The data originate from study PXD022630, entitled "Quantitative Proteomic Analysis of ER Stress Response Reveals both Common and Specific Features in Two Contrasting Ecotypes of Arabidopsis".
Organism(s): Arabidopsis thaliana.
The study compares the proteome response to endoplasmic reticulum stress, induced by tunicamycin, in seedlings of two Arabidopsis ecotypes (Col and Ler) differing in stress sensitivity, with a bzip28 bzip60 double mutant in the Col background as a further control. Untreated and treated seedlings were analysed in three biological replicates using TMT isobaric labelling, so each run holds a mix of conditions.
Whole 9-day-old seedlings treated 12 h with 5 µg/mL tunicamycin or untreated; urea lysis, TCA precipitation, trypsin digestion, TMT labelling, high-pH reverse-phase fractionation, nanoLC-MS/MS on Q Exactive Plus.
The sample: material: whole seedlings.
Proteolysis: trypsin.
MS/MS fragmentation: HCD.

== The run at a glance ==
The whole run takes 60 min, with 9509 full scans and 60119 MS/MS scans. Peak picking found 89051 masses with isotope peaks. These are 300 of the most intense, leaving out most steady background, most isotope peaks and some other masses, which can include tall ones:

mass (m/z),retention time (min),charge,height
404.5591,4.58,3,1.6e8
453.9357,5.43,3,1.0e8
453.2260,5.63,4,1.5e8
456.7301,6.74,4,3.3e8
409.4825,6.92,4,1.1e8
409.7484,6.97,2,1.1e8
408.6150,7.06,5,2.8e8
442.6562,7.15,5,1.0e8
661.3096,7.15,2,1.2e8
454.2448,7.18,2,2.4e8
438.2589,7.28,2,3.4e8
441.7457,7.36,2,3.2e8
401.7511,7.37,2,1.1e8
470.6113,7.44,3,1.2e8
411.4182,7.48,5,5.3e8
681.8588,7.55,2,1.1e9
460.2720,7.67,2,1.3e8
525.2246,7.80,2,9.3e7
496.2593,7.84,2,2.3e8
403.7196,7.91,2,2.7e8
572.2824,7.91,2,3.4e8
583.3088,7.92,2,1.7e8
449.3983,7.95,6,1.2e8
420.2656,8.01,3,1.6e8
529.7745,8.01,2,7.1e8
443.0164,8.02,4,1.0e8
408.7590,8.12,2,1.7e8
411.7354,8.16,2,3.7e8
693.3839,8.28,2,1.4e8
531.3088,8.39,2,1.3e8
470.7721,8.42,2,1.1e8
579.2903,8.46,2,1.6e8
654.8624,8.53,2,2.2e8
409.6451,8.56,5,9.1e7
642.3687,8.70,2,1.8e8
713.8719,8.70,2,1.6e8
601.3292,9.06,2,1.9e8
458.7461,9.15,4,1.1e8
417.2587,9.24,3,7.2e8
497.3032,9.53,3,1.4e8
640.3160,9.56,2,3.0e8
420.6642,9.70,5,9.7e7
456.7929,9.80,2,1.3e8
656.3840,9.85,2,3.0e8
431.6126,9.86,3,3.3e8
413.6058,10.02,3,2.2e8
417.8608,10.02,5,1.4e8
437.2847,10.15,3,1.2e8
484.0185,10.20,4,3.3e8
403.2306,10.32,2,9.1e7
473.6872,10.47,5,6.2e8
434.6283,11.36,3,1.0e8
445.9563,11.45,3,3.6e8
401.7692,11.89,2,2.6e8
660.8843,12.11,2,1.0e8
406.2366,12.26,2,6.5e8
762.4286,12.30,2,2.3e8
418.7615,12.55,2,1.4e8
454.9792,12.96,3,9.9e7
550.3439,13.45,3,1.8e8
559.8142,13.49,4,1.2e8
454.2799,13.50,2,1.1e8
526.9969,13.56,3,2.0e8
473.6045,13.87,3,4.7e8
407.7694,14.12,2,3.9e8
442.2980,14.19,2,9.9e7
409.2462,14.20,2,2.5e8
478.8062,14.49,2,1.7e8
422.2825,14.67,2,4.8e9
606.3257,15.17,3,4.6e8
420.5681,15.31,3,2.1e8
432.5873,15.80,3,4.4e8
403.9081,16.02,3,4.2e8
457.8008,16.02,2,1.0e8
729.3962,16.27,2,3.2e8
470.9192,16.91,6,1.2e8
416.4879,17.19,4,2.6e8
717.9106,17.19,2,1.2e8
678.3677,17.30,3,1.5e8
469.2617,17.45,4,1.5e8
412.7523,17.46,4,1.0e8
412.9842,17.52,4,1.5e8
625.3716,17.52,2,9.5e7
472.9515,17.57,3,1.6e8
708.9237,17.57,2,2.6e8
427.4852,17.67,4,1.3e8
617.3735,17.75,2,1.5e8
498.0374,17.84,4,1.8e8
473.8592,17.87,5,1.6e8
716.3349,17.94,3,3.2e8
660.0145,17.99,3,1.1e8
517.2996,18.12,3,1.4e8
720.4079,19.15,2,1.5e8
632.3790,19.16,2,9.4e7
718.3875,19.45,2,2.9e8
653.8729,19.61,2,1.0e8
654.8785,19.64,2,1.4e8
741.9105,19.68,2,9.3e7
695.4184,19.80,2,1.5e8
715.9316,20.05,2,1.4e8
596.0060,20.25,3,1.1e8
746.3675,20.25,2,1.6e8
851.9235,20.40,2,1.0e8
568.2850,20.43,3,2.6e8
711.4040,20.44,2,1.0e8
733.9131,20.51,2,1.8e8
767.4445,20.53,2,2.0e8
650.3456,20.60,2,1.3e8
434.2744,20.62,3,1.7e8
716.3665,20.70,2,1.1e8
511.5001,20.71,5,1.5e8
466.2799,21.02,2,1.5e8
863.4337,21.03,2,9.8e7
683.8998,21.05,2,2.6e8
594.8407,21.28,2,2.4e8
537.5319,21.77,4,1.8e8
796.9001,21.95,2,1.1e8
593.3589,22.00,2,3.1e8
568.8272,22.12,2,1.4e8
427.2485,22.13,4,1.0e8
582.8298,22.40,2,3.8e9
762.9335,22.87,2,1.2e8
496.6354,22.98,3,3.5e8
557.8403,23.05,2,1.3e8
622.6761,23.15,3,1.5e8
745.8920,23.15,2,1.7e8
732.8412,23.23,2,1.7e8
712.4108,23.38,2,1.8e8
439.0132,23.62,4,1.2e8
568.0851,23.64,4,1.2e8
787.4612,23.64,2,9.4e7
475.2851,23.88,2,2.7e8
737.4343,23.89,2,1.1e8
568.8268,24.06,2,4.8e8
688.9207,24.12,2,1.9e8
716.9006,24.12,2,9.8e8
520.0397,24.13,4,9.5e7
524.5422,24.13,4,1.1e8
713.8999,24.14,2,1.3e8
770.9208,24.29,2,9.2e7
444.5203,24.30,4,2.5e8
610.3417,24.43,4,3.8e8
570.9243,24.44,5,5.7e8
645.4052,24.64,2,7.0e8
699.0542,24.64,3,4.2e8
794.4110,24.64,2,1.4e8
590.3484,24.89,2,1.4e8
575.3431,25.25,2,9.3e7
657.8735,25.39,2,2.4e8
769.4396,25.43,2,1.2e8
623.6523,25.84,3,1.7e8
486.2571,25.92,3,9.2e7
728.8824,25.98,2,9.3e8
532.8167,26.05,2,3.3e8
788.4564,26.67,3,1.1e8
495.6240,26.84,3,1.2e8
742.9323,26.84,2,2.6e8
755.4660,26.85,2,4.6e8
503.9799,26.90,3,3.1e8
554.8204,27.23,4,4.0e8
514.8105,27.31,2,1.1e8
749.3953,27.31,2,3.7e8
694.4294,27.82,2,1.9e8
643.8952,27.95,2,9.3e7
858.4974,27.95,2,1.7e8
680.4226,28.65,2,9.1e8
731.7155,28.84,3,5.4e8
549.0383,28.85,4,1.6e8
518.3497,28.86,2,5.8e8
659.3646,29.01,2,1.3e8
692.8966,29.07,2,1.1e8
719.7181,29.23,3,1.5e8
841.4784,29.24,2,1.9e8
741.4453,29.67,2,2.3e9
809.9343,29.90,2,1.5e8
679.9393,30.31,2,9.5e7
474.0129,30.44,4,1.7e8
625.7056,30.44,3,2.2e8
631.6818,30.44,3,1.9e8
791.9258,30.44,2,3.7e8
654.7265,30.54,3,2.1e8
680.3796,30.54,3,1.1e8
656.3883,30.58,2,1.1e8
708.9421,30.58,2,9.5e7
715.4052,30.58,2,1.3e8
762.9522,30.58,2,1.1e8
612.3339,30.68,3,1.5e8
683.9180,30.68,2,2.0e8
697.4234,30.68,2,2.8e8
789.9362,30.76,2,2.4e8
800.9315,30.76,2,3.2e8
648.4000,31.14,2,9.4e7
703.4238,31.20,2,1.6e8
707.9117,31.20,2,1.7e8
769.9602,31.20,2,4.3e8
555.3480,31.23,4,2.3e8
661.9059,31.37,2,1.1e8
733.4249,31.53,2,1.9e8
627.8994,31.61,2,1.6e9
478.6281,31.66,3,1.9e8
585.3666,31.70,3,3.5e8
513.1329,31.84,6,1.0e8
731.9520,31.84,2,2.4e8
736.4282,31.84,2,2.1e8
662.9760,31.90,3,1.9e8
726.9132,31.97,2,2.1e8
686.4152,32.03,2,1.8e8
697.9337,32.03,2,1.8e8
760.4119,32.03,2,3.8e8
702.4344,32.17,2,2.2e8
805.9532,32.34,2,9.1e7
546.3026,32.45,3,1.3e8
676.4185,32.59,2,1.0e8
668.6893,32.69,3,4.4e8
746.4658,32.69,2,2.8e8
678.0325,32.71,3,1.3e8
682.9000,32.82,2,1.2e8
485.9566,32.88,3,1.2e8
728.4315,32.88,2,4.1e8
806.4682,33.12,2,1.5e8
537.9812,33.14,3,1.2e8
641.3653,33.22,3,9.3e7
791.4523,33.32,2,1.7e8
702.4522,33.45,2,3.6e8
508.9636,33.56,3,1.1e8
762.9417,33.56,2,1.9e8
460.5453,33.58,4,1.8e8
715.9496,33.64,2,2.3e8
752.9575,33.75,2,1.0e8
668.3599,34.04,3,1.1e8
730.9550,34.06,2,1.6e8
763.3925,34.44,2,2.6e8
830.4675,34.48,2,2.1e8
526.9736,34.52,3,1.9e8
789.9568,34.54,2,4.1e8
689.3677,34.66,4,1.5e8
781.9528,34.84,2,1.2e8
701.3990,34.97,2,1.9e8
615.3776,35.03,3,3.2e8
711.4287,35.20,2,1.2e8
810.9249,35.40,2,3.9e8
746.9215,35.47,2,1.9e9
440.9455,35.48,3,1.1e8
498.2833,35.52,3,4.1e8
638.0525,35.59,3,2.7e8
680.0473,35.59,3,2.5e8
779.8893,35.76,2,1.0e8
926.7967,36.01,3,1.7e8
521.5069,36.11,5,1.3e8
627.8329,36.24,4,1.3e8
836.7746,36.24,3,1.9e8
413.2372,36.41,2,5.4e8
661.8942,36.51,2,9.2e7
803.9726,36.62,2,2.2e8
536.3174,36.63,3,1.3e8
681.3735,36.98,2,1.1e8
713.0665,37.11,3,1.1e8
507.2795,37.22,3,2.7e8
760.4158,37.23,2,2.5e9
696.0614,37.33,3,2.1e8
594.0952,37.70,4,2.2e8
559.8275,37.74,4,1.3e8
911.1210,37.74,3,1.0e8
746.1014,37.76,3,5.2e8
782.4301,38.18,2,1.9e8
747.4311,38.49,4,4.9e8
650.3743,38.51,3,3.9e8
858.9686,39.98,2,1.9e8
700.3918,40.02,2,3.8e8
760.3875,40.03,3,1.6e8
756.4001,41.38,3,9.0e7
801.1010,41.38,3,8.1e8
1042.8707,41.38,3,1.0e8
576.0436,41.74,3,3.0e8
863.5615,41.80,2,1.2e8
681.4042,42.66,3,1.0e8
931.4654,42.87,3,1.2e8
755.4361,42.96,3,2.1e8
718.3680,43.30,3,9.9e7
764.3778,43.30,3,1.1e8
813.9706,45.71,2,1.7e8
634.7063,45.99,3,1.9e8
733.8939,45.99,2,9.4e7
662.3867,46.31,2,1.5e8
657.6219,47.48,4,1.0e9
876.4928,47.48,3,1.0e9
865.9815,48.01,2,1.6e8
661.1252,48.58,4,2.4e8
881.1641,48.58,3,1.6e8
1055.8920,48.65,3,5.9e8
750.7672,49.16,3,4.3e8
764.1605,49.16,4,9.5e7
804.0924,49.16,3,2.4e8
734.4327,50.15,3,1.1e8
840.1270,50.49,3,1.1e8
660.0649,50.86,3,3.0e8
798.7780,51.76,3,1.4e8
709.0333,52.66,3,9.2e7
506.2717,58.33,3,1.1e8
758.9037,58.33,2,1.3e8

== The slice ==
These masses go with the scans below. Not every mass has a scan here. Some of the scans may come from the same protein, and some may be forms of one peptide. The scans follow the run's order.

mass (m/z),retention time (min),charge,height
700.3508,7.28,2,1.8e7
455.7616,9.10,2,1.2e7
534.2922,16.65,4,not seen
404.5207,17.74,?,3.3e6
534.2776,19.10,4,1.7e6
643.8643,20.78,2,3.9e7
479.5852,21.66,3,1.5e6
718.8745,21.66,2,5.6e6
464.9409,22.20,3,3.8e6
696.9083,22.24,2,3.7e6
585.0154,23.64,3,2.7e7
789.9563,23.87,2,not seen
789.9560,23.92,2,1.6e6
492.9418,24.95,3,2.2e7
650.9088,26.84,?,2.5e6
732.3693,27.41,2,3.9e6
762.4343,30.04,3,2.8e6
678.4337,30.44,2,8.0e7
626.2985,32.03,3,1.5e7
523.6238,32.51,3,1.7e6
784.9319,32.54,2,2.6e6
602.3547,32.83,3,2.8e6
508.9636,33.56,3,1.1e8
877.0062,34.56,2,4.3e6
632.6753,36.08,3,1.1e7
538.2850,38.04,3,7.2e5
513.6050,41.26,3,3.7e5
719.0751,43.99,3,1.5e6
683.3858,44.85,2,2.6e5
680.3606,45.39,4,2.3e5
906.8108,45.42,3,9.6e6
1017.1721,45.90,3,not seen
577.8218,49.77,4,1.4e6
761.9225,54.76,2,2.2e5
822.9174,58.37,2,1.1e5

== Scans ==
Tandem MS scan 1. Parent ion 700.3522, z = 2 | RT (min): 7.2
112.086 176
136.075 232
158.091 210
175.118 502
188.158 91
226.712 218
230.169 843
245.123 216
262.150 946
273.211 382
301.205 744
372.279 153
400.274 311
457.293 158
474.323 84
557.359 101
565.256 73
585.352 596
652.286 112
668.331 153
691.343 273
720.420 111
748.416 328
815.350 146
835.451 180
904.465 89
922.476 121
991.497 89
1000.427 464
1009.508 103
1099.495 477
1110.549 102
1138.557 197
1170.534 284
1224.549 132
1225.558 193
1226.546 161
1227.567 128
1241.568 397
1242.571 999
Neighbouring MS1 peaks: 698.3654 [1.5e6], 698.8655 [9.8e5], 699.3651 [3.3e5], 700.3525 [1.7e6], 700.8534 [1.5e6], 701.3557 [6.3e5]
Annotated peaks:
- 175.118: y1
- 262.150: y2
- 565.256: y5
- 652.286: y6
- 815.350: y7
- 1000.427: y9
- 1099.495: y10
- 301.205: b1
- 400.274: b2
- 457.293: b3
- 585.352: b4
- 748.416: b5
- 835.451: b6
- 922.476: b7
- 1009.508: b8
- 1138.557: b9
- 158.091: y1-NH3
- 245.123: y2-NH3
- 904.465: b7-H2O
- 991.497: b8-H2O
- 273.211: a1
- 372.279: a2
- 557.359: a4
- 720.420: a5
- 1110.549: a9
- 691.343: prec-H2O^2
- 112.086: R-NH3 immonium
- 136.075: Y immonium
- 230.169: intact tag
Proposed peptide: [+229.1629]-AVGQYSSSESR
Estimated probability: 99%

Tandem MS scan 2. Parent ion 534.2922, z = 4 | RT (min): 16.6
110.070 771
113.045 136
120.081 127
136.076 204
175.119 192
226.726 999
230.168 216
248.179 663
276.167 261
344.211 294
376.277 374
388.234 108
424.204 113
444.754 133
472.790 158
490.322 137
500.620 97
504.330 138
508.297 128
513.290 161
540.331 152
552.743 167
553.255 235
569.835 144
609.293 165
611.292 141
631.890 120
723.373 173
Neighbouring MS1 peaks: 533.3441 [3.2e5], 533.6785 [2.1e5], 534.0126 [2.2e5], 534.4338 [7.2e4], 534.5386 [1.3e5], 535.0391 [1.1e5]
Annotated peaks: no ion series assigned
Proposed peptide: no peptide assigned

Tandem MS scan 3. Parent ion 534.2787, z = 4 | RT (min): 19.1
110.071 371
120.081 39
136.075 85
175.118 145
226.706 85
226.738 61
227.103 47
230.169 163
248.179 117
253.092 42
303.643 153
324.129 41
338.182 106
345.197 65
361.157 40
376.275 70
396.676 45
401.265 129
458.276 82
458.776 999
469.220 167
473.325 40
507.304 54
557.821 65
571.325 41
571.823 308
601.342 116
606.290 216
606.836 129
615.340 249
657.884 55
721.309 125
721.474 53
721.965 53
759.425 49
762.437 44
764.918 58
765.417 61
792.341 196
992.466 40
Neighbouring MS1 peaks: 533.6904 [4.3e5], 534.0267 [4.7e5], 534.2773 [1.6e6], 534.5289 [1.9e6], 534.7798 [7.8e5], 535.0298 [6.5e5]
Annotated peaks:
- 175.118: y1
- 338.182: y2
- 469.220: y3
- 606.290: y4
- 303.643: y4^2
- 721.309: y5
- 361.157: y5^2
- 792.341: y6
- 396.676: y6^2
- 992.466: y8
- 345.197: b1
- 401.265: b3^2
- 458.776: b4^2
- 507.304: b5^2
- 571.823: b6^2
- 615.340: b7^2
- 764.918: b10^2
- 606.836: b7-NH3^2
- 227.103: int PE
- 253.092: int DH
- 324.129: int ADH
- 110.071: H immonium
- 136.075: Y immonium
- 230.169: intact tag
- 765.417: b10^2 isotope
Proposed peptide: [+229.1629]-DVK[+229.1629]DPESIADHMYR
Estimated probability: 99%

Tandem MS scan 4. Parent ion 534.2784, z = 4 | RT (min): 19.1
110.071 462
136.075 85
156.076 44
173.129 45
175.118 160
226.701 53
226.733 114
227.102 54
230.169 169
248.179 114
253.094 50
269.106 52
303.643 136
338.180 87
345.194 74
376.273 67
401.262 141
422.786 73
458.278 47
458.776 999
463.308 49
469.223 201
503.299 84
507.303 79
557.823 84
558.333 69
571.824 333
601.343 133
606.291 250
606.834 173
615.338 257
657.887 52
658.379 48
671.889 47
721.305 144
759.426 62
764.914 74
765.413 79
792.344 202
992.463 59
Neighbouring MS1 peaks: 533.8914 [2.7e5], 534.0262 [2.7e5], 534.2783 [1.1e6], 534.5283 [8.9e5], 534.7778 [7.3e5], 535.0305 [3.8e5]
The same precursor as scan 3 and at about the same time. Recurring here: scan 3's b10^2, y1, y2, y3, y4^2, y5, y6 and y8.
Annotated peaks:
- 175.118: y1
- 338.180: y2
- 469.223: y3
- 303.643: y4^2
- 721.305: y5
- 792.344: y6
- 992.463: y8
- 345.194: b1
- 401.262: b3^2
- 458.776: b4^2
- 507.303: b5^2
- 571.824: b6^2
- 615.338: b7^2
- 671.889: b8^2
- 764.914: b10^2
- 606.834: b7-NH3^2
- 227.102: int PE
- 253.094: int DH
- 269.106: int HM
- 110.071: H immonium
- 136.075: Y immonium
- 230.169: intact tag
- 765.413: b10^2 isotope
Proposed peptide: [+229.1629]-DVK[+229.1629]DPESIADHMYR
Estimated probability: 99%

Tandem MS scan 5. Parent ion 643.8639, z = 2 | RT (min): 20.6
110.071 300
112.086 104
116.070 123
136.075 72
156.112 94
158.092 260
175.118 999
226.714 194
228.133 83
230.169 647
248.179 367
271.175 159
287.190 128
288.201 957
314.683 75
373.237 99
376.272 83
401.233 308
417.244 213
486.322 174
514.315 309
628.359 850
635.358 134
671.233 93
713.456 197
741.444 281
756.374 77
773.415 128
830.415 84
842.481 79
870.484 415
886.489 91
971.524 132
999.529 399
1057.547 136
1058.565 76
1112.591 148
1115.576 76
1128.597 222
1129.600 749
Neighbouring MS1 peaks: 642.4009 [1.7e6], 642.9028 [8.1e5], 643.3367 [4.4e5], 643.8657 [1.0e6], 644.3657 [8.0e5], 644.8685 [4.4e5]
Annotated peaks:
- 175.118: y1
- 288.201: y2
- 417.244: y3
- 773.415: y6
- 886.489: y7
- 287.190: b1
- 401.233: b2
- 514.315: b3
- 628.359: b4
- 741.444: b5
- 870.484: b6
- 999.529: b7
- 158.092: y1-NH3
- 271.175: y2-NH3
- 373.237: a2
- 486.322: a3
- 713.456: a5
- 842.481: a6
- 971.524: a7
- 635.358: prec-NH3^2
- 228.133: int NI
- 112.086: R-NH3 immonium
- 230.169: intact tag
Proposed peptide: [+229.1629]-GNINIEELR
Estimated probability: 99%

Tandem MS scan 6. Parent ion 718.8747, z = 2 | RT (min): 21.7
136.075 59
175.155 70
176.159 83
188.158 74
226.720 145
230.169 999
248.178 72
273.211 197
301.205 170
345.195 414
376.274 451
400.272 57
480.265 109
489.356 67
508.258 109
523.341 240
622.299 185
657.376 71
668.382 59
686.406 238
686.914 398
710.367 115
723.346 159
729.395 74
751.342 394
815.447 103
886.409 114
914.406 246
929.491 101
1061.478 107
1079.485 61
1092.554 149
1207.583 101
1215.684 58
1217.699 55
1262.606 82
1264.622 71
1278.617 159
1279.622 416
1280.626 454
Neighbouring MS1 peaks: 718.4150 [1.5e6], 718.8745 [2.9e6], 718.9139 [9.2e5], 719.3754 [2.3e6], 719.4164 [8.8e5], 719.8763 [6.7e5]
Annotated peaks:
- 376.274: y1
- 523.341: y2
- 686.406: y3
- 815.447: y4
- 929.491: y5
- 1092.554: y6
- 345.195: b1
- 508.258: b2
- 622.299: b3
- 751.342: b4
- 914.406: b5
- 1061.478: b6
- 480.265: a2
- 723.346: a4
- 886.409: a5
- 710.367: prec-NH3^2
- 136.075: Y immonium
- 230.169: intact tag
Proposed peptide: [+229.1629]-DYNEYFK[+229.1629]
Estimated probability: 99%

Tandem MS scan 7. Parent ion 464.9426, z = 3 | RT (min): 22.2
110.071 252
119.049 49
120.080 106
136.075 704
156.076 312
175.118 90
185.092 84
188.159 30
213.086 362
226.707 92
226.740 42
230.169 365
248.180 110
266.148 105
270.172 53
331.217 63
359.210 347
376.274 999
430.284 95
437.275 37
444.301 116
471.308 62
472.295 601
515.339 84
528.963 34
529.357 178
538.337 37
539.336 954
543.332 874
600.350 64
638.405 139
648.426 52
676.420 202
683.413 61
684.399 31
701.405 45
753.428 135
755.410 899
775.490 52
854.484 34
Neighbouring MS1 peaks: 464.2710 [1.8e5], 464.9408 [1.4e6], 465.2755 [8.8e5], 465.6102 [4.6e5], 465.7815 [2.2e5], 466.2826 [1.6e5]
Annotated peaks:
- 376.274: y1
- 539.336: y2
- 270.172: y2^2
- 638.405: y3
- 753.428: y4
- 359.210: b1
- 472.295: b2
- 543.332: b3
- 755.410: b5
- 854.484: b6
- 331.217: a1
- 444.301: a2
- 515.339: a3
- 185.092: int PD-CO
- 213.086: int PD
- 136.075: Y immonium
- 230.169: intact tag
Proposed peptide: [+229.1629]-ELAPDVYK[+229.1629]
Estimated probability: 99%

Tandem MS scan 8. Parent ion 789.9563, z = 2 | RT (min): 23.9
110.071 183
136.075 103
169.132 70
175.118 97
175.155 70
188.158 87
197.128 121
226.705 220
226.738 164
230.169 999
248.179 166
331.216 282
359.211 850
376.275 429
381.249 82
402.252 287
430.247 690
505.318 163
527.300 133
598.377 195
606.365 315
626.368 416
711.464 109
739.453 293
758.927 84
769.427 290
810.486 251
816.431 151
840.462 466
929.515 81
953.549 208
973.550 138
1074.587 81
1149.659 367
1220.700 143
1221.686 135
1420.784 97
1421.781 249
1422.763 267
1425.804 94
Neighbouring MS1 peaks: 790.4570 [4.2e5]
Annotated peaks:
- 376.275: y1
- 505.318: y2
- 606.365: y3
- 769.427: y4
- 840.462: y5
- 953.549: y6
- 1149.659: y8
- 1220.700: y9
- 359.211: b1
- 430.247: b2
- 527.300: b3
- 626.368: b4
- 739.453: b5
- 810.486: b6
- 973.550: b7
- 1074.587: b8
- 331.216: a1
- 402.252: a2
- 598.377: a4
- 711.464: a5
- 169.132: int PV-CO
- 197.128: int PV
- 381.249: int APVI
- 136.075: Y immonium
- 230.169: intact tag
- 1221.686: y9 isotope
Proposed peptide: [+229.1629]-EAPVIAYTEK[+229.1629]
Estimated probability: 99%

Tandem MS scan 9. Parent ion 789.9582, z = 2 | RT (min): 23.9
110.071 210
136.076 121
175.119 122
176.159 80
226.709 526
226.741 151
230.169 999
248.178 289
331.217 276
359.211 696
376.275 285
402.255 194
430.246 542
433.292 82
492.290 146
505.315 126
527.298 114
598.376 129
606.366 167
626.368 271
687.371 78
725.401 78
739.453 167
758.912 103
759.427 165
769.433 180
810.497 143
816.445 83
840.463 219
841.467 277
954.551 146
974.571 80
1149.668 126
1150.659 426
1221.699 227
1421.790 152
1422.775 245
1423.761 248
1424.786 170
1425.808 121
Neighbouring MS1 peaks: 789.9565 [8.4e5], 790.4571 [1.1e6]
The same precursor as scan 8 and at about the same time. Shared peaks include scan 8's b5, b6, y1, y2, y3, y4, y5 and y8.
Annotated peaks:
- 376.275: y1
- 505.315: y2
- 606.366: y3
- 769.433: y4
- 840.463: y5
- 1149.668: y8
- 359.211: b1
- 430.246: b2
- 527.298: b3
- 626.368: b4
- 739.453: b5
- 810.497: b6
- 331.217: a1
- 402.255: a2
- 598.376: a4
- 136.076: Y immonium
- 230.169: intact tag
Proposed peptide: [+229.1629]-EAPVIAYTEK[+229.1629]
Estimated probability: 99%

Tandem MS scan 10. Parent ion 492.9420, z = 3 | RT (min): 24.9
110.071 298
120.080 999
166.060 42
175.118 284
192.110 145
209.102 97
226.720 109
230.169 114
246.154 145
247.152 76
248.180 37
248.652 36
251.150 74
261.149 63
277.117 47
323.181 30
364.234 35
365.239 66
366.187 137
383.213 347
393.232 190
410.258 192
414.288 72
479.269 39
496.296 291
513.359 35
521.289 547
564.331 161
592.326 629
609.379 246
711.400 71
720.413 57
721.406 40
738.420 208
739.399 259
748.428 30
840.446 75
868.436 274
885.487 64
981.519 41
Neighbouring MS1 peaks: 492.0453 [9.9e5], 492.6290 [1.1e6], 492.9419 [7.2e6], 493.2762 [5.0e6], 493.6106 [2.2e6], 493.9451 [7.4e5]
Annotated peaks:
- 175.118: y1
- 246.154: y2
- 383.213: y3
- 192.110: y3^2
- 496.296: y4
- 248.652: y4^2
- 609.379: y5
- 738.420: y6
- 885.487: y7
- 393.232: b1
- 521.289: b2
- 592.326: b3
- 739.399: b4
- 868.436: b5
- 981.519: b6
- 366.187: y3-NH3
- 479.269: y4-NH3
- 720.413: y6-H2O
- 365.239: a1
- 564.331: a3
- 711.400: a4
- 840.446: a5
- 209.102: int HA
- 251.150: int IH
- 277.117: int FE
- 364.234: int LIH
- 110.071: H immonium
- 120.080: F immonium
- 230.169: intact tag
- 721.406: y6-H2O isotope
Proposed peptide: [+229.1629]-YQAFELIHAR
Estimated probability: 99%

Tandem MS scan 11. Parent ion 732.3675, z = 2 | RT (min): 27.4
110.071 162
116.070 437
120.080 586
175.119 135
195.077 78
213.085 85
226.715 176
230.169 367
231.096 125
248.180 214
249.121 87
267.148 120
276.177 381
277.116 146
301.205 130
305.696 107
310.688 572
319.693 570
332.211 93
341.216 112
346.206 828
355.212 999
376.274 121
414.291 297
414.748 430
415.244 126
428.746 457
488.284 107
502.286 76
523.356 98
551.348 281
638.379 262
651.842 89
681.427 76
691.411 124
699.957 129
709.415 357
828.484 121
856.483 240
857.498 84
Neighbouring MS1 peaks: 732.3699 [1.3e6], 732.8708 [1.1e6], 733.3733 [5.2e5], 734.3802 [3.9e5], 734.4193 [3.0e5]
Annotated peaks:
- 116.070: y1
- 231.096: y2
- 301.205: b1
- 414.291: b2
- 551.348: b3
- 638.379: b4
- 709.415: b5
- 355.212: b5^2
- 856.483: b6
- 428.746: b6^2
- 213.085: y2-H2O
- 691.411: b5-H2O
- 346.206: b5-H2O^2
- 523.356: a3
- 681.427: a5
- 828.484: a6
- 249.121: int FE-CO
- 277.116: int FE
- 110.071: H immonium
- 120.080: F immonium
- 230.169: intact tag
- 857.498: b6 isotope
Proposed peptide: [+229.1629]-ALHSAFFETDP
Estimated probability: 99%

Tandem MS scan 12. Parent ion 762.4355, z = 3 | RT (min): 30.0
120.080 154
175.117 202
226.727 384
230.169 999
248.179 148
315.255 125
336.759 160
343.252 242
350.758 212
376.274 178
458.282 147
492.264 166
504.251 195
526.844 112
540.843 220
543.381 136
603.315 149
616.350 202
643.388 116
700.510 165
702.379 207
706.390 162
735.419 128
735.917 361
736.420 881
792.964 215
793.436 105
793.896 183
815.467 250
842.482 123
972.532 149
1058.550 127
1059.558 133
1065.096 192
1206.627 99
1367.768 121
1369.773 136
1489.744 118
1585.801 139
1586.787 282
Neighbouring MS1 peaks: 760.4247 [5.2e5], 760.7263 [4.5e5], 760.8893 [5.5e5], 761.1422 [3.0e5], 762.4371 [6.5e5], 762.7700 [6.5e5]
Annotated peaks:
- 175.117: y1
- 504.251: y5
- 603.315: y6
- 702.379: y7
- 815.467: y8
- 1058.550: y11
- 1585.801: y16
- 343.252: b1
- 700.510: b2
- 350.758: b2^2
- 540.843: b6^2
- 735.917: b10^2
- 492.264: y10-H2O^2
- 315.255: a1
- 120.080: F immonium
- 230.169: intact tag
- 1059.558: y11 isotope
Proposed peptide: [+229.1629]-LK[+229.1629]PPGEFGADIVVGSGQR
Estimated probability: 99%

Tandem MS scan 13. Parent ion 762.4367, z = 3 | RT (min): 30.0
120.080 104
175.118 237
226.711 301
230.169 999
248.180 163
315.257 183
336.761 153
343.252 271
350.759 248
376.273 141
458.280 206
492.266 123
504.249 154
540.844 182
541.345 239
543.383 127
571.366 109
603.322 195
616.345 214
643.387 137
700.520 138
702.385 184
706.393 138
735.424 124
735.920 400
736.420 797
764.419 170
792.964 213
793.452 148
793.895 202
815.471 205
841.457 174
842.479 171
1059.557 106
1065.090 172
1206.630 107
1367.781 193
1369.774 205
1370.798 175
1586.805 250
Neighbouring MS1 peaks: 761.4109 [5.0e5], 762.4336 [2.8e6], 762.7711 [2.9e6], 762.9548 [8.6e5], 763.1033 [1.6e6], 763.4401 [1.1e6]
The same precursor as scan 12 and at about the same time. The peaks in common include that scan's b2^2, b6^2, b10^2, y1, y5, y6, y7 and y8.
Annotated peaks:
- 175.118: y1
- 504.249: y5
- 603.322: y6
- 702.385: y7
- 815.471: y8
- 343.252: b1
- 700.520: b2
- 350.759: b2^2
- 540.844: b6^2
- 735.920: b10^2
- 492.266: y10-H2O^2
- 315.257: a1
- 120.080: F immonium
- 230.169: intact tag
- 541.345: b6^2 isotope
Proposed peptide: [+229.1629]-LK[+229.1629]PPGEFGADIVVGSGQR
Estimated probability: 90%

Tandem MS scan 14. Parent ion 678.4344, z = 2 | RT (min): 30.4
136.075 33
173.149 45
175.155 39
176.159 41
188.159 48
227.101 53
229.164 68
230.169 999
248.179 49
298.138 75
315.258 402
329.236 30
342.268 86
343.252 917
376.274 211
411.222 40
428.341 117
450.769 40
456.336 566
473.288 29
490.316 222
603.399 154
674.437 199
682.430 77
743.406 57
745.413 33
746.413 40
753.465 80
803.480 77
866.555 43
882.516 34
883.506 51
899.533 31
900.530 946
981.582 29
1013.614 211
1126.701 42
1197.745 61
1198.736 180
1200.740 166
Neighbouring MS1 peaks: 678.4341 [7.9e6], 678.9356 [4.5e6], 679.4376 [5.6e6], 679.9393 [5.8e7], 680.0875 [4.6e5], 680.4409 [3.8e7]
Annotated peaks:
- 376.274: y1
- 490.316: y2
- 603.399: y3
- 674.437: y4
- 803.480: y5
- 900.530: y6
- 450.769: y6^2
- 1013.614: y7
- 343.252: b1
- 456.336: b2
- 682.430: b4
- 753.465: b5
- 866.555: b6
- 473.288: y2-NH3
- 882.516: y6-H2O
- 883.506: y6-NH3
- 315.258: a1
- 428.341: a2
- 227.101: int PE
- 298.138: int PEA
- 411.222: int IPEA
- 230.169: intact tag
Proposed peptide: [+229.1629]-IIPEALNK[+229.1629]
Estimated probability: 99%

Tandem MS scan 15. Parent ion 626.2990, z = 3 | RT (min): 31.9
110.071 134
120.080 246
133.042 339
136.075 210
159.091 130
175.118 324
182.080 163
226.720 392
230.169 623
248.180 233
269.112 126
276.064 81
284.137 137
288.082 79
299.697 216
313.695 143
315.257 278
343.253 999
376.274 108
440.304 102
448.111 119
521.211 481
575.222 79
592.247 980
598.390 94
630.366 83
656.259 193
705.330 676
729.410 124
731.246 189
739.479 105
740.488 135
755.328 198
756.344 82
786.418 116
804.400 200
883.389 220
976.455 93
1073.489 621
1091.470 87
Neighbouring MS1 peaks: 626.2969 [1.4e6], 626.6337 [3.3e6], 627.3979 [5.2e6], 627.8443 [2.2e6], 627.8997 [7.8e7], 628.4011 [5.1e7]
Annotated peaks:
- 175.118: y1
- 521.211: y4
- 592.247: y5
- 705.330: y6
- 804.400: y7
- 976.455: y9
- 1091.470: y10
- 343.253: b1
- 440.304: b2
- 786.418: b4
- 1073.489: b7
- 575.222: y5-NH3
- 315.257: a1
- 598.390: a3
- 276.064: int C[+57.0215]D
- 284.137: int PW
- 288.082: int DGD
- 448.111: int C[+57.0215]DGD
- 731.246: int PWC[+57.0215]DGD
- 133.042: C(cam) immonium
- 159.091: W immonium
- 230.169: intact tag
Proposed peptide: [+229.1629]-IPWC[+57.0215]DGDVIAGC[+57.0215]ER
Estimated probability: 99%

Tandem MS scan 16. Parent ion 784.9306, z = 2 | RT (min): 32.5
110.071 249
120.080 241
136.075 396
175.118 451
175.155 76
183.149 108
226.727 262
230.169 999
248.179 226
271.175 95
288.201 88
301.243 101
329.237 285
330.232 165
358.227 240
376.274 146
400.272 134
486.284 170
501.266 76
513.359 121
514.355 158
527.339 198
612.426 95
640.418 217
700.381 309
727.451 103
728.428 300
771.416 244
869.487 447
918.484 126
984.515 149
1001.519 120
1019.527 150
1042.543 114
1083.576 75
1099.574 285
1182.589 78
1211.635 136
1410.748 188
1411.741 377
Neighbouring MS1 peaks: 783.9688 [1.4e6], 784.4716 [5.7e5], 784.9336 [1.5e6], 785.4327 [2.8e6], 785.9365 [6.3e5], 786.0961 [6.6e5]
Annotated peaks:
- 175.118: y1
- 288.201: y2
- 869.487: y7
- 984.515: y8
- 1083.576: y9
- 1211.635: y10
- 358.227: b1
- 486.284: b2
- 700.381: b4
- 771.416: b5
- 918.484: b6
- 1019.527: b7
- 1182.589: b8
- 271.175: y2-NH3
- 1001.519: b7-H2O
- 330.232: a1
- 120.080: F immonium
- 136.075: Y immonium
- 230.169: intact tag
Proposed peptide: [+229.1629]-QQVDAFTYVLR
Estimated probability: 99%

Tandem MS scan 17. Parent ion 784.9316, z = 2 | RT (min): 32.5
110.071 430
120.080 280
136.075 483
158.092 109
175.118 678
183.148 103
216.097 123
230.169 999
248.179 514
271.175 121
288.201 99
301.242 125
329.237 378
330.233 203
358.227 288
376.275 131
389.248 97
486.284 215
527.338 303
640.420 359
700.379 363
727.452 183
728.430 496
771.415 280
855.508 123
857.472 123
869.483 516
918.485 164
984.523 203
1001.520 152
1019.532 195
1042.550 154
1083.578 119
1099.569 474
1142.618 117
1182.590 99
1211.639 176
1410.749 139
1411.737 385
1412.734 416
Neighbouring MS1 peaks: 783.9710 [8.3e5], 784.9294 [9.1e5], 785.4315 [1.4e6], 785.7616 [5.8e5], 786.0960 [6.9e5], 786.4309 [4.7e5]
The same precursor as scan 16 and at about the same time. The peaks in common include scan 16's b6, b7, b8, y1, y2, y7, y9 and y10.
Annotated peaks:
- 175.118: y1
- 288.201: y2
- 869.483: y7
- 1083.578: y9
- 1211.639: y10
- 358.227: b1
- 486.284: b2
- 700.379: b4
- 771.415: b5
- 918.485: b6
- 1019.532: b7
- 1182.590: b8
- 158.092: y1-NH3
- 271.175: y2-NH3
- 1001.520: b7-H2O
- 330.233: a1
- 120.080: F immonium
- 136.075: Y immonium
- 230.169: intact tag
Proposed peptide: [+229.1629]-QQVDAFTYVLR
Estimated probability: 99%

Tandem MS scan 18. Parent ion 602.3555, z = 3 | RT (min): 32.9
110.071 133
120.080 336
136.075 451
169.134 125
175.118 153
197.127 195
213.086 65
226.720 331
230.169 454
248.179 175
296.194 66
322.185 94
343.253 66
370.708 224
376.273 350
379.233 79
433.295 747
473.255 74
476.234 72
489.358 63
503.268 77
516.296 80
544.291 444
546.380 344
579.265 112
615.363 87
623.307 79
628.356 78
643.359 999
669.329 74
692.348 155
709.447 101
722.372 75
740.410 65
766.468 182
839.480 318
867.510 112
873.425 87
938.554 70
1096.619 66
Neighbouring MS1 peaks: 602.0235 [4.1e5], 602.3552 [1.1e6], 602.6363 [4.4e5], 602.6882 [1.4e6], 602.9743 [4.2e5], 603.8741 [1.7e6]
Annotated peaks:
- 376.273: y1
- 433.295: y2
- 546.380: y3
- 709.447: y4
- 766.468: y5
- 867.510: y6
- 473.255: b2
- 544.291: b3
- 643.359: b4
- 740.410: b5
- 839.480: b6
- 938.554: b7
- 1096.619: b9
- 516.296: a3
- 615.363: a4
- 169.134: int VP-CO
- 197.127: int VP
- 296.194: int VPV
- 136.075: Y immonium
- 230.169: intact tag
Proposed peptide: [+229.1629]-ENAVPVVTGYLGK[+229.1629]
Estimated probability: 99%

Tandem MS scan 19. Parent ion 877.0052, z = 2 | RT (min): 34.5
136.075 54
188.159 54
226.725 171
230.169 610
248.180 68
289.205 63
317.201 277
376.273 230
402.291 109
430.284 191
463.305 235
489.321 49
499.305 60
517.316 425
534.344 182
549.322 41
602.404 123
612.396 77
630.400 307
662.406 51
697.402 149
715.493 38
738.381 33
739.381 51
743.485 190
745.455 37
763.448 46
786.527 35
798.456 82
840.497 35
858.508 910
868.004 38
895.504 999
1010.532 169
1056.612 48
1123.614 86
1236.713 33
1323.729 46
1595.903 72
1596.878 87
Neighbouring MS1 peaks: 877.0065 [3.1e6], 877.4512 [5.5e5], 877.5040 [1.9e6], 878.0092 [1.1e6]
Annotated peaks:
- 376.273: y1
- 463.305: y2
- 534.344: y3
- 697.402: y4
- 798.456: y5
- 895.504: y6
- 1010.532: y7
- 1123.614: y8
- 1323.729: y10
- 317.201: b1
- 430.284: b2
- 517.316: b3
- 630.400: b4
- 743.485: b5
- 858.508: b6
- 1056.612: b8
- 499.305: b3-H2O
- 840.497: b6-H2O
- 289.205: a1
- 402.291: a2
- 489.321: a3
- 602.404: a4
- 715.493: a5
- 868.004: prec-H2O^2
- 136.075: Y immonium
- 230.169: intact tag
Proposed peptide: [+229.1629]-SLSLLDPTYASK[+229.1629]
Estimated probability: 99%

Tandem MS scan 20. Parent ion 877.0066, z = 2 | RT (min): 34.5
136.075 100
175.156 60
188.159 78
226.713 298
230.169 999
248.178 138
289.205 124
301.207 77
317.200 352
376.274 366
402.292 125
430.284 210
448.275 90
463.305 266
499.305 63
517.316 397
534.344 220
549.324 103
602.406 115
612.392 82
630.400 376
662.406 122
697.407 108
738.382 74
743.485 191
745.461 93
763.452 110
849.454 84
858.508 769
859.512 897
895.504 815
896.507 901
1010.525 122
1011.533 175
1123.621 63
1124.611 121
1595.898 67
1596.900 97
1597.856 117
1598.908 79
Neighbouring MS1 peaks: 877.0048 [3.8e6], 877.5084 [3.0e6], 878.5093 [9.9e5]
Same precursor as scan 19 and at about the same time. Shared peaks include that scan's b6, y1, y2, y3, y4, y6, y7 and y8.
Annotated peaks:
- 376.274: y1
- 463.305: y2
- 534.344: y3
- 697.407: y4
- 895.504: y6
- 1010.525: y7
- 1123.621: y8
- 317.200: b1
- 430.284: b2
- 517.316: b3
- 630.400: b4
- 743.485: b5
- 858.508: b6
- 499.305: b3-H2O
- 612.392: b4-H2O
- 289.205: a1
- 402.292: a2
- 602.406: a4
- 136.075: Y immonium
- 230.169: intact tag
- 896.507: y6 isotope
Proposed peptide: [+229.1629]-SLSLLDPTYASK[+229.1629]
Estimated probability: 99%

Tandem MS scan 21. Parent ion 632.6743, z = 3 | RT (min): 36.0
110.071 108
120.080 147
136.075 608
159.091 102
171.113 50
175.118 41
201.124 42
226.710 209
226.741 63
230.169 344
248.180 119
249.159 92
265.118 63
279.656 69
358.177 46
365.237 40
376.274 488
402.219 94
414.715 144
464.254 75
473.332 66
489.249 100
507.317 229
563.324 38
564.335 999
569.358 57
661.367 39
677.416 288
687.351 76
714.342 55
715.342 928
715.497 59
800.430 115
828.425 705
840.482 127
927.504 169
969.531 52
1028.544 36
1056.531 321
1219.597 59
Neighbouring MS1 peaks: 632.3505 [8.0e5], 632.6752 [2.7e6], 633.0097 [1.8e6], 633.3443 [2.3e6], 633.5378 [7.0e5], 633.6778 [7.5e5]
Annotated peaks:
- 376.274: y1
- 507.317: y2
- 564.335: y3
- 677.416: y4
- 840.482: y5
- 969.531: y6
- 402.219: b2
- 489.249: b3
- 715.342: b5
- 828.425: b6
- 927.504: b7
- 1056.531: b8
- 1219.597: b9
- 687.351: a5
- 800.430: a6
- 1028.544: a8
- 171.113: int IG
- 136.075: Y immonium
- 230.169: intact tag
Proposed peptide: [+229.1629]-GDSPELVEYIGMK[+229.1629]
Estimated probability: 99%

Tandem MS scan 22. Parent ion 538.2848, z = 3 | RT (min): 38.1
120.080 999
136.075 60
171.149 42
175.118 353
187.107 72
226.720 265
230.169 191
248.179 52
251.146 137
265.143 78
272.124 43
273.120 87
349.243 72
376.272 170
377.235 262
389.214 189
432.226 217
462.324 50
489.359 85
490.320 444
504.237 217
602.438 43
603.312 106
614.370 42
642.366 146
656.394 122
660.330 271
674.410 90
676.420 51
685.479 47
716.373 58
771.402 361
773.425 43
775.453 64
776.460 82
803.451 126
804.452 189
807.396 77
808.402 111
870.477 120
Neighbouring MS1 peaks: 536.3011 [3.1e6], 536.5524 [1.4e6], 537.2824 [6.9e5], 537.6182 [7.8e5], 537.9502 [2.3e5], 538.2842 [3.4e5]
Annotated peaks:
- 175.118: y1
- 389.214: y3
- 504.237: y4
- 603.312: y5
- 660.330: y6
- 807.396: y7
- 377.235: b1
- 490.320: b2
- 674.410: b4
- 803.451: b5
- 273.120: y2-NH3
- 656.394: b4-H2O
- 349.243: a1
- 462.324: a2
- 775.453: a5
- 272.124: int GVD
- 120.080: F immonium
- 230.169: intact tag
- 776.460: a5 isotope
- 804.452: b5 isotope
- 808.402: y7 isotope
Proposed peptide: [+229.1629]-FLPSEFGVDVDR picked at isotope +3
Estimated probability: 99%

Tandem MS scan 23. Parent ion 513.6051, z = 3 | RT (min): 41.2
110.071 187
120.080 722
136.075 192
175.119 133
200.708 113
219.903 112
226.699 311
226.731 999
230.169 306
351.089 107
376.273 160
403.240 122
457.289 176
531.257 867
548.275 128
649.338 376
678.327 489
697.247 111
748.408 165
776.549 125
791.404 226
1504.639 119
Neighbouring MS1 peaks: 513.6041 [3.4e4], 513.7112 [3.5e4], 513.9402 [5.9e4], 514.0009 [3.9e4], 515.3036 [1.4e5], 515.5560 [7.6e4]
Annotated peaks:
- 175.119: y1
- 548.275: y4
- 649.338: y5
- 748.408: y6
- 531.257: b3
- 678.327: b4
- 791.404: b5
- 120.080: F immonium
- 230.169: intact tag
Proposed peptide: [+229.1629]-ADDFLVTEMLR
Estimated probability: 99%

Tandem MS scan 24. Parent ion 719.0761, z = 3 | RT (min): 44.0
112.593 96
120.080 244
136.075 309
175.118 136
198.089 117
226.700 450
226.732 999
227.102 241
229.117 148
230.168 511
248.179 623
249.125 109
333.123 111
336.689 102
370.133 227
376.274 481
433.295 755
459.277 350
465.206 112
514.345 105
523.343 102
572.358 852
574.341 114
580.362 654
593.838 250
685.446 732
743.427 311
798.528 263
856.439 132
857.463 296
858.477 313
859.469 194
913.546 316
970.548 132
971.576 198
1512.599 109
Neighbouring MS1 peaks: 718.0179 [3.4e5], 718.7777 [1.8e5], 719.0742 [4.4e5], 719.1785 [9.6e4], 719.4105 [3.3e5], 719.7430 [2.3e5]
Annotated peaks:
- 376.274: y1
- 433.295: y2
- 580.362: y3
- 743.427: y4
- 857.463: y5
- 459.277: b3
- 572.358: b4
- 685.446: b5
- 798.528: b6
- 913.546: b7
- 970.548: b8
- 229.117: int LD
- 120.080: F immonium
- 136.075: Y immonium
- 230.168: intact tag
- 858.477: y5 isotope
- 859.469: y5 2nd isotope
Proposed peptide: [+229.1629]-TGALLLDGNTLNYFGK[+229.1629]
Estimated probability: 99%

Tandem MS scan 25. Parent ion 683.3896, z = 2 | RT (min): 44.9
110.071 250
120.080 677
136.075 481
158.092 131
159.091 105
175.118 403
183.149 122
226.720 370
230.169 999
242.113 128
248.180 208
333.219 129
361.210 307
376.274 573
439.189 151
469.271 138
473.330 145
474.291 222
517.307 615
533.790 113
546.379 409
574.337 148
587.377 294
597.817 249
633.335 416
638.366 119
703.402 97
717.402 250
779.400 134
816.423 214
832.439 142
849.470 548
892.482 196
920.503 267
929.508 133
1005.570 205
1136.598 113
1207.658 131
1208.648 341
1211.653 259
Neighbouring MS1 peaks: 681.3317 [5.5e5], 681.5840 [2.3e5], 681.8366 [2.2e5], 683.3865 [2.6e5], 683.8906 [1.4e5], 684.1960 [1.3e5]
Annotated peaks:
- 175.118: y1
- 517.307: y5
- 779.400: y7
- 892.482: y8
- 1005.570: y9
- 361.210: b1
- 474.291: b2
- 587.377: b3
- 849.470: b5
- 920.503: b6
- 158.092: y1-NH3
- 333.219: a1
- 120.080: F immonium
- 230.169: intact tag
Proposed peptide: [+229.1629]-MLLFDALSAR
Estimated probability: 99%

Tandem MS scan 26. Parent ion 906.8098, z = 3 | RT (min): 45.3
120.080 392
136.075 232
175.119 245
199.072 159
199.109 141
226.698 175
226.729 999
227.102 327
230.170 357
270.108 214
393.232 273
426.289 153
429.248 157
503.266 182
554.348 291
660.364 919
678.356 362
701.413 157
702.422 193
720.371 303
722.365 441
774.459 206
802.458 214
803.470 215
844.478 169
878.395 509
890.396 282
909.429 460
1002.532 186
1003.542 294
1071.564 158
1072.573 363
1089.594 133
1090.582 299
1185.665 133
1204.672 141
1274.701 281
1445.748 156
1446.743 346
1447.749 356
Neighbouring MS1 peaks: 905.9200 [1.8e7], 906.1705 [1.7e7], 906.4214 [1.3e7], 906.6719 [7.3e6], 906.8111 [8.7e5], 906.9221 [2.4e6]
Annotated peaks:
- 175.119: y1
- 660.364: y6
- 844.478: y8
- 1072.573: y10
- 1445.748: y13
- 722.365: y20^3
- 426.289: b2
- 554.348: b3
- 701.413: b4
- 802.458: b5
- 1002.532: b7
- 1089.594: b8
- 1071.564: b8-H2O
- 774.459: a5
- 120.080: F immonium
- 230.170: intact tag
- 803.470: b5 isotope
Proposed peptide: [+229.1629]-PVQFTAESLAPEFNNAIPSSLTR
Estimated probability: 99%

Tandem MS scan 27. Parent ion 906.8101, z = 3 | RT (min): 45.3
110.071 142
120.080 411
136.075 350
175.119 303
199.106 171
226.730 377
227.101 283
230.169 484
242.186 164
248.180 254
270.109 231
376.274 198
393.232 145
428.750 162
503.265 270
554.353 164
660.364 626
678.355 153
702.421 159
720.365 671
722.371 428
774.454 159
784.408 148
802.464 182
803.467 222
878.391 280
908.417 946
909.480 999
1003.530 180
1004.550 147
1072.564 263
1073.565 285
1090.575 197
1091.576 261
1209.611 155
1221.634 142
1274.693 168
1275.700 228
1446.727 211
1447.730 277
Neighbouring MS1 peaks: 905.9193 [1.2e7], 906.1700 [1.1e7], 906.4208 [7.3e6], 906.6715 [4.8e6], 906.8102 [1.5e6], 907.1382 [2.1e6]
The same precursor as scan 26 and at about the same time. The peaks in common include that scan's b3, b5, y1, y6, y10 and y20^3.
Annotated peaks:
- 175.119: y1
- 660.364: y6
- 1072.564: y10
- 722.371: y20^3
- 554.353: b3
- 802.464: b5
- 120.080: F immonium
- 230.169: intact tag
- 1073.565: y10 isotope
Proposed peptide: [+229.1629]-PVQFTAESLAPEFNNAIPSSLTR
Estimated probability: 60%
Runners-up: something else, probability 40%

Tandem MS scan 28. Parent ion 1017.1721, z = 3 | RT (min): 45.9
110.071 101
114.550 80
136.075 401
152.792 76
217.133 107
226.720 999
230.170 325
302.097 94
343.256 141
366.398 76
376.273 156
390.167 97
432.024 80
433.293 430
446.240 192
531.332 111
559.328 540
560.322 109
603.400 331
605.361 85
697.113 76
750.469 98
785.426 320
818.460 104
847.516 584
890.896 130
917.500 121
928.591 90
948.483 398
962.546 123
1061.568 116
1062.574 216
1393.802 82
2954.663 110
Annotated peaks:
- 376.273: y1
- 433.293: y2
- 603.400: y4
- 750.469: y5
- 847.516: y6
- 962.546: y7
- 446.240: b2
- 559.328: b3
- 785.426: b5
- 948.483: b6
- 1061.568: b7
- 531.332: a3
- 302.097: int N[+0.9840]GE
- 390.167: int PEY
- 136.075: Y immonium
- 230.170: intact tag
- 560.322: b3 isotope
Proposed peptide: [+229.1629]-SEIPEYLN[+0.9840]GEVAGDYGYDPFGLGK[+229.1629]
Estimated probability: 80%
Runners-up: [+229.1629]-SEIPEYLNGEVAGDYGYDPFGLGK[+229.1629] picked at isotope +1, probability 10%
Deamidation and a 13C precursor both add about 1 Da.

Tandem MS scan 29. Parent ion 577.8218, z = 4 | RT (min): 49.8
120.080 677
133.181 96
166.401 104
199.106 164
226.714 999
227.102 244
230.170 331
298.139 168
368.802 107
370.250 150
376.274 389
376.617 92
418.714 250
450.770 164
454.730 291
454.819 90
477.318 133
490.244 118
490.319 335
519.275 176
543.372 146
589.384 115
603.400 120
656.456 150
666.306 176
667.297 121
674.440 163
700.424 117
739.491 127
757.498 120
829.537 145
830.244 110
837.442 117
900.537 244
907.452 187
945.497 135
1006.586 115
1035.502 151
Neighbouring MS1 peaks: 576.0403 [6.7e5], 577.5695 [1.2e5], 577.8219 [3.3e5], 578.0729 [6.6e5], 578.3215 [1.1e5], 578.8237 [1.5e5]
Relative to scan 14, this peptide measures about 952.40 Da heavier. The peaks in common include scan 14's y1, y2, y3, y4, y6 and y6^2.
Annotated peaks:
- 376.274: y1
- 490.319: y2
- 603.400: y3
- 674.440: y4
- 900.537: y6
- 450.770: y6^2
- 519.275: b2
- 666.306: b3
- 907.452: b6
- 1035.502: b8
- 298.139: int PEA
- 120.080: F immonium
- 230.170: intact tag
Proposed peptide: [+229.1629]-W[+31.9898]AM[+15.9949]LGAAGFIIPEALNK[+229.1629]
Estimated probability: 90%

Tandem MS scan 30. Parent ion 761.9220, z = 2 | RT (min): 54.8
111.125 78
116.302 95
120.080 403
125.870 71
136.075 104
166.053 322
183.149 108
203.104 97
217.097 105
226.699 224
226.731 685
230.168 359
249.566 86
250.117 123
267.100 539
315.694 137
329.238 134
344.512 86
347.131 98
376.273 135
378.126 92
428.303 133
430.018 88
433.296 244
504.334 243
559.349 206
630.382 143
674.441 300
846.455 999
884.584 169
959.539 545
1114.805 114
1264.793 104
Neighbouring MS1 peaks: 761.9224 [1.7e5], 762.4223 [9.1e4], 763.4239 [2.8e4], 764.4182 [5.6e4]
Annotated peaks:
- 166.053: y1
- 267.100: y2
- 329.238: b1
- 428.303: b2
- 559.349: b3
- 630.382: b4
- 846.455: b6
- 959.539: b7
- 203.104: y2-CH4SO
- 230.168: intact tag
Proposed peptide: [+229.1629]-VVMATDLLALTM[+15.9949]
Estimated probability: 99%

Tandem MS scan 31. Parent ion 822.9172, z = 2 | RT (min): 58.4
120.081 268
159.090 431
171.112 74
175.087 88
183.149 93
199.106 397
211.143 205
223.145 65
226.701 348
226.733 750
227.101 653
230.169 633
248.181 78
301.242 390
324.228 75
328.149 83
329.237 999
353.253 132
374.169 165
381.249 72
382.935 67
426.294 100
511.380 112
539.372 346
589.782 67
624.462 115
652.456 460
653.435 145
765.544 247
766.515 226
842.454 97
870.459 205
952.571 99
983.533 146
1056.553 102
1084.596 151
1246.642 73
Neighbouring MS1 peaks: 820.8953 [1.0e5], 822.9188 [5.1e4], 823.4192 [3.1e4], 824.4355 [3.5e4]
Annotated peaks: no ion series assigned
Proposed peptide: unknown

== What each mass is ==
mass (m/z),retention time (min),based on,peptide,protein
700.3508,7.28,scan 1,[+229.1629]-AVGQYSSSESR,"Thioredoxin-like protein HCF164, chloroplastic (A0A178V430)"
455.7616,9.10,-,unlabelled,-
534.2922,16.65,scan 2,unlabelled,-
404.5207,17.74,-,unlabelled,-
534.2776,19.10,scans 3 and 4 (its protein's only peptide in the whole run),[+229.1629]-DVK[+229.1629]DPESIADHMYR,5'-deoxynucleotidase (A0A5S9X0Z0) (rests on one peptide)
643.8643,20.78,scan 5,[+229.1629]-GNINIEELR,GLDP2
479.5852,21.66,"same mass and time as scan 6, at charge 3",[+229.1629]-DYNEYFK[+229.1629],NAD(P)-binding Rossmann-fold superfamily protein (F4JRN8)
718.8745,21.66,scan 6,[+229.1629]-DYNEYFK[+229.1629],NAD(P)-binding Rossmann-fold superfamily protein (F4JRN8)
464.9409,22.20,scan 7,[+229.1629]-ELAPDVYK[+229.1629],"Thioredoxin-like protein HCF164, chloroplastic (A0A178V430)"
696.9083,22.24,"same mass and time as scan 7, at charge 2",[+229.1629]-ELAPDVYK[+229.1629],"Thioredoxin-like protein HCF164, chloroplastic (A0A178V430)"
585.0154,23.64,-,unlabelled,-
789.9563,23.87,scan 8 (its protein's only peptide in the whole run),[+229.1629]-EAPVIAYTEK[+229.1629],hypothetical protein (A0A7G2FFF3) (rests on one peptide)
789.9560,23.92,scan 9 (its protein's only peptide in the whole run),[+229.1629]-EAPVIAYTEK[+229.1629],hypothetical protein (A0A7G2FFF3) (rests on one peptide)
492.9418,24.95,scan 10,[+229.1629]-YQAFELIHAR,LHCB5
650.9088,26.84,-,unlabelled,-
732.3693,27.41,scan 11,[+229.1629]-ALHSAFFETDP,AK2
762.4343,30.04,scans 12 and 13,[+229.1629]-LK[+229.1629]PPGEFGADIVVGSGQR,GLDP2
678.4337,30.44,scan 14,[+229.1629]-IIPEALNK[+229.1629],LHCB5
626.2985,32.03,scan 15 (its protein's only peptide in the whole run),[+229.1629]-IPWC[+57.0215]DGDVIAGC[+57.0215]ER,FIS1A (rests on one peptide)
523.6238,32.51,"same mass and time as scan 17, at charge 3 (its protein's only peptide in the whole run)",[+229.1629]-QQVDAFTYVLR,RPN13 (rests on one peptide)
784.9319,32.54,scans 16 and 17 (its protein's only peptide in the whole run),[+229.1629]-QQVDAFTYVLR,RPN13 (rests on one peptide)
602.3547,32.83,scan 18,[+229.1629]-ENAVPVVTGYLGK[+229.1629],AK2
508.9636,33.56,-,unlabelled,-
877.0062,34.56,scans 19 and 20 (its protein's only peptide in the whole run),[+229.1629]-SLSLLDPTYASK[+229.1629],STT3A (rests on one peptide)
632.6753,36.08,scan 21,[+229.1629]-GDSPELVEYIGMK[+229.1629],NAD(P)-binding Rossmann-fold superfamily protein (F4JRN8)
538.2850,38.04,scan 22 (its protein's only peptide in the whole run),[+229.1629]-FLPSEFGVDVDR picked at isotope +3,At1g75280 (rests on one peptide)
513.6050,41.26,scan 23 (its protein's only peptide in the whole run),[+229.1629]-ADDFLVTEMLR,Photolyase/cryptochrome alpha/beta domain-containing protein (A0A5S9XVP4) (rests on one peptide)
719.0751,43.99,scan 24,[+229.1629]-TGALLLDGNTLNYFGK[+229.1629],LHCB5
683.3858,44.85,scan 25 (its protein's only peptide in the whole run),[+229.1629]-MLLFDALSAR,MOCS3 (rests on one peptide)
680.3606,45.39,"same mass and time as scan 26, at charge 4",[+229.1629]-PVQFTAESLAPEFNNAIPSSLTR,GLDP2
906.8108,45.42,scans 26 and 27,[+229.1629]-PVQFTAESLAPEFNNAIPSSLTR,GLDP2
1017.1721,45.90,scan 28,[+229.1629]-SEIPEYLN[+0.9840]GEVAGDYGYDPFGLGK[+229.1629] (uncertain),LHCB5
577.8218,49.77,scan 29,[+229.1629]-W[+31.9898]AM[+15.9949]LGAAGFIIPEALNK[+229.1629],LHCB5
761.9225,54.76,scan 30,[+229.1629]-VVMATDLLALTM[+15.9949],GLDP2
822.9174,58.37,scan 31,unlabelled,-

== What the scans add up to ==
- Scans 1 and 7: 2 peptides of Thioredoxin-like protein HCF164, chloroplastic (AXX17_At4g42370, A0A178V430). These scans cover residues 154-161 and 238-248 of its 260 residues.
- Scans 5, 12, 13, 26 and 30: 4 peptides of Glycine dehydrogenase (decarboxylating) 2, mitochondrial (GLDP2, O80988). These scans cover residues 316-345, 519-541 and 700-708 of its 1044 residues. Scan 27 may belong here too.
- Scans 6 and 21: 2 peptides of NAD(P)-binding Rossmann-fold superfamily protein (At4g18810, F4JRN8). These scans cover residues 225-237 and 571-577 of its 627 residues.
- Scans 10, 14, 24, 28 and 29: 5 peptides of Chlorophyll a-b binding protein CP26, chloroplastic (LHCB5, Q9XF89). These scans cover residues 79-102, 110-136 and 150-165 of its 280 residues.
- Scans 11 and 18: 2 peptides of Aspartokinase 2, chloroplastic (AK2, O23653). These scans cover residues 261-273 and 534-544 of its 544 residues.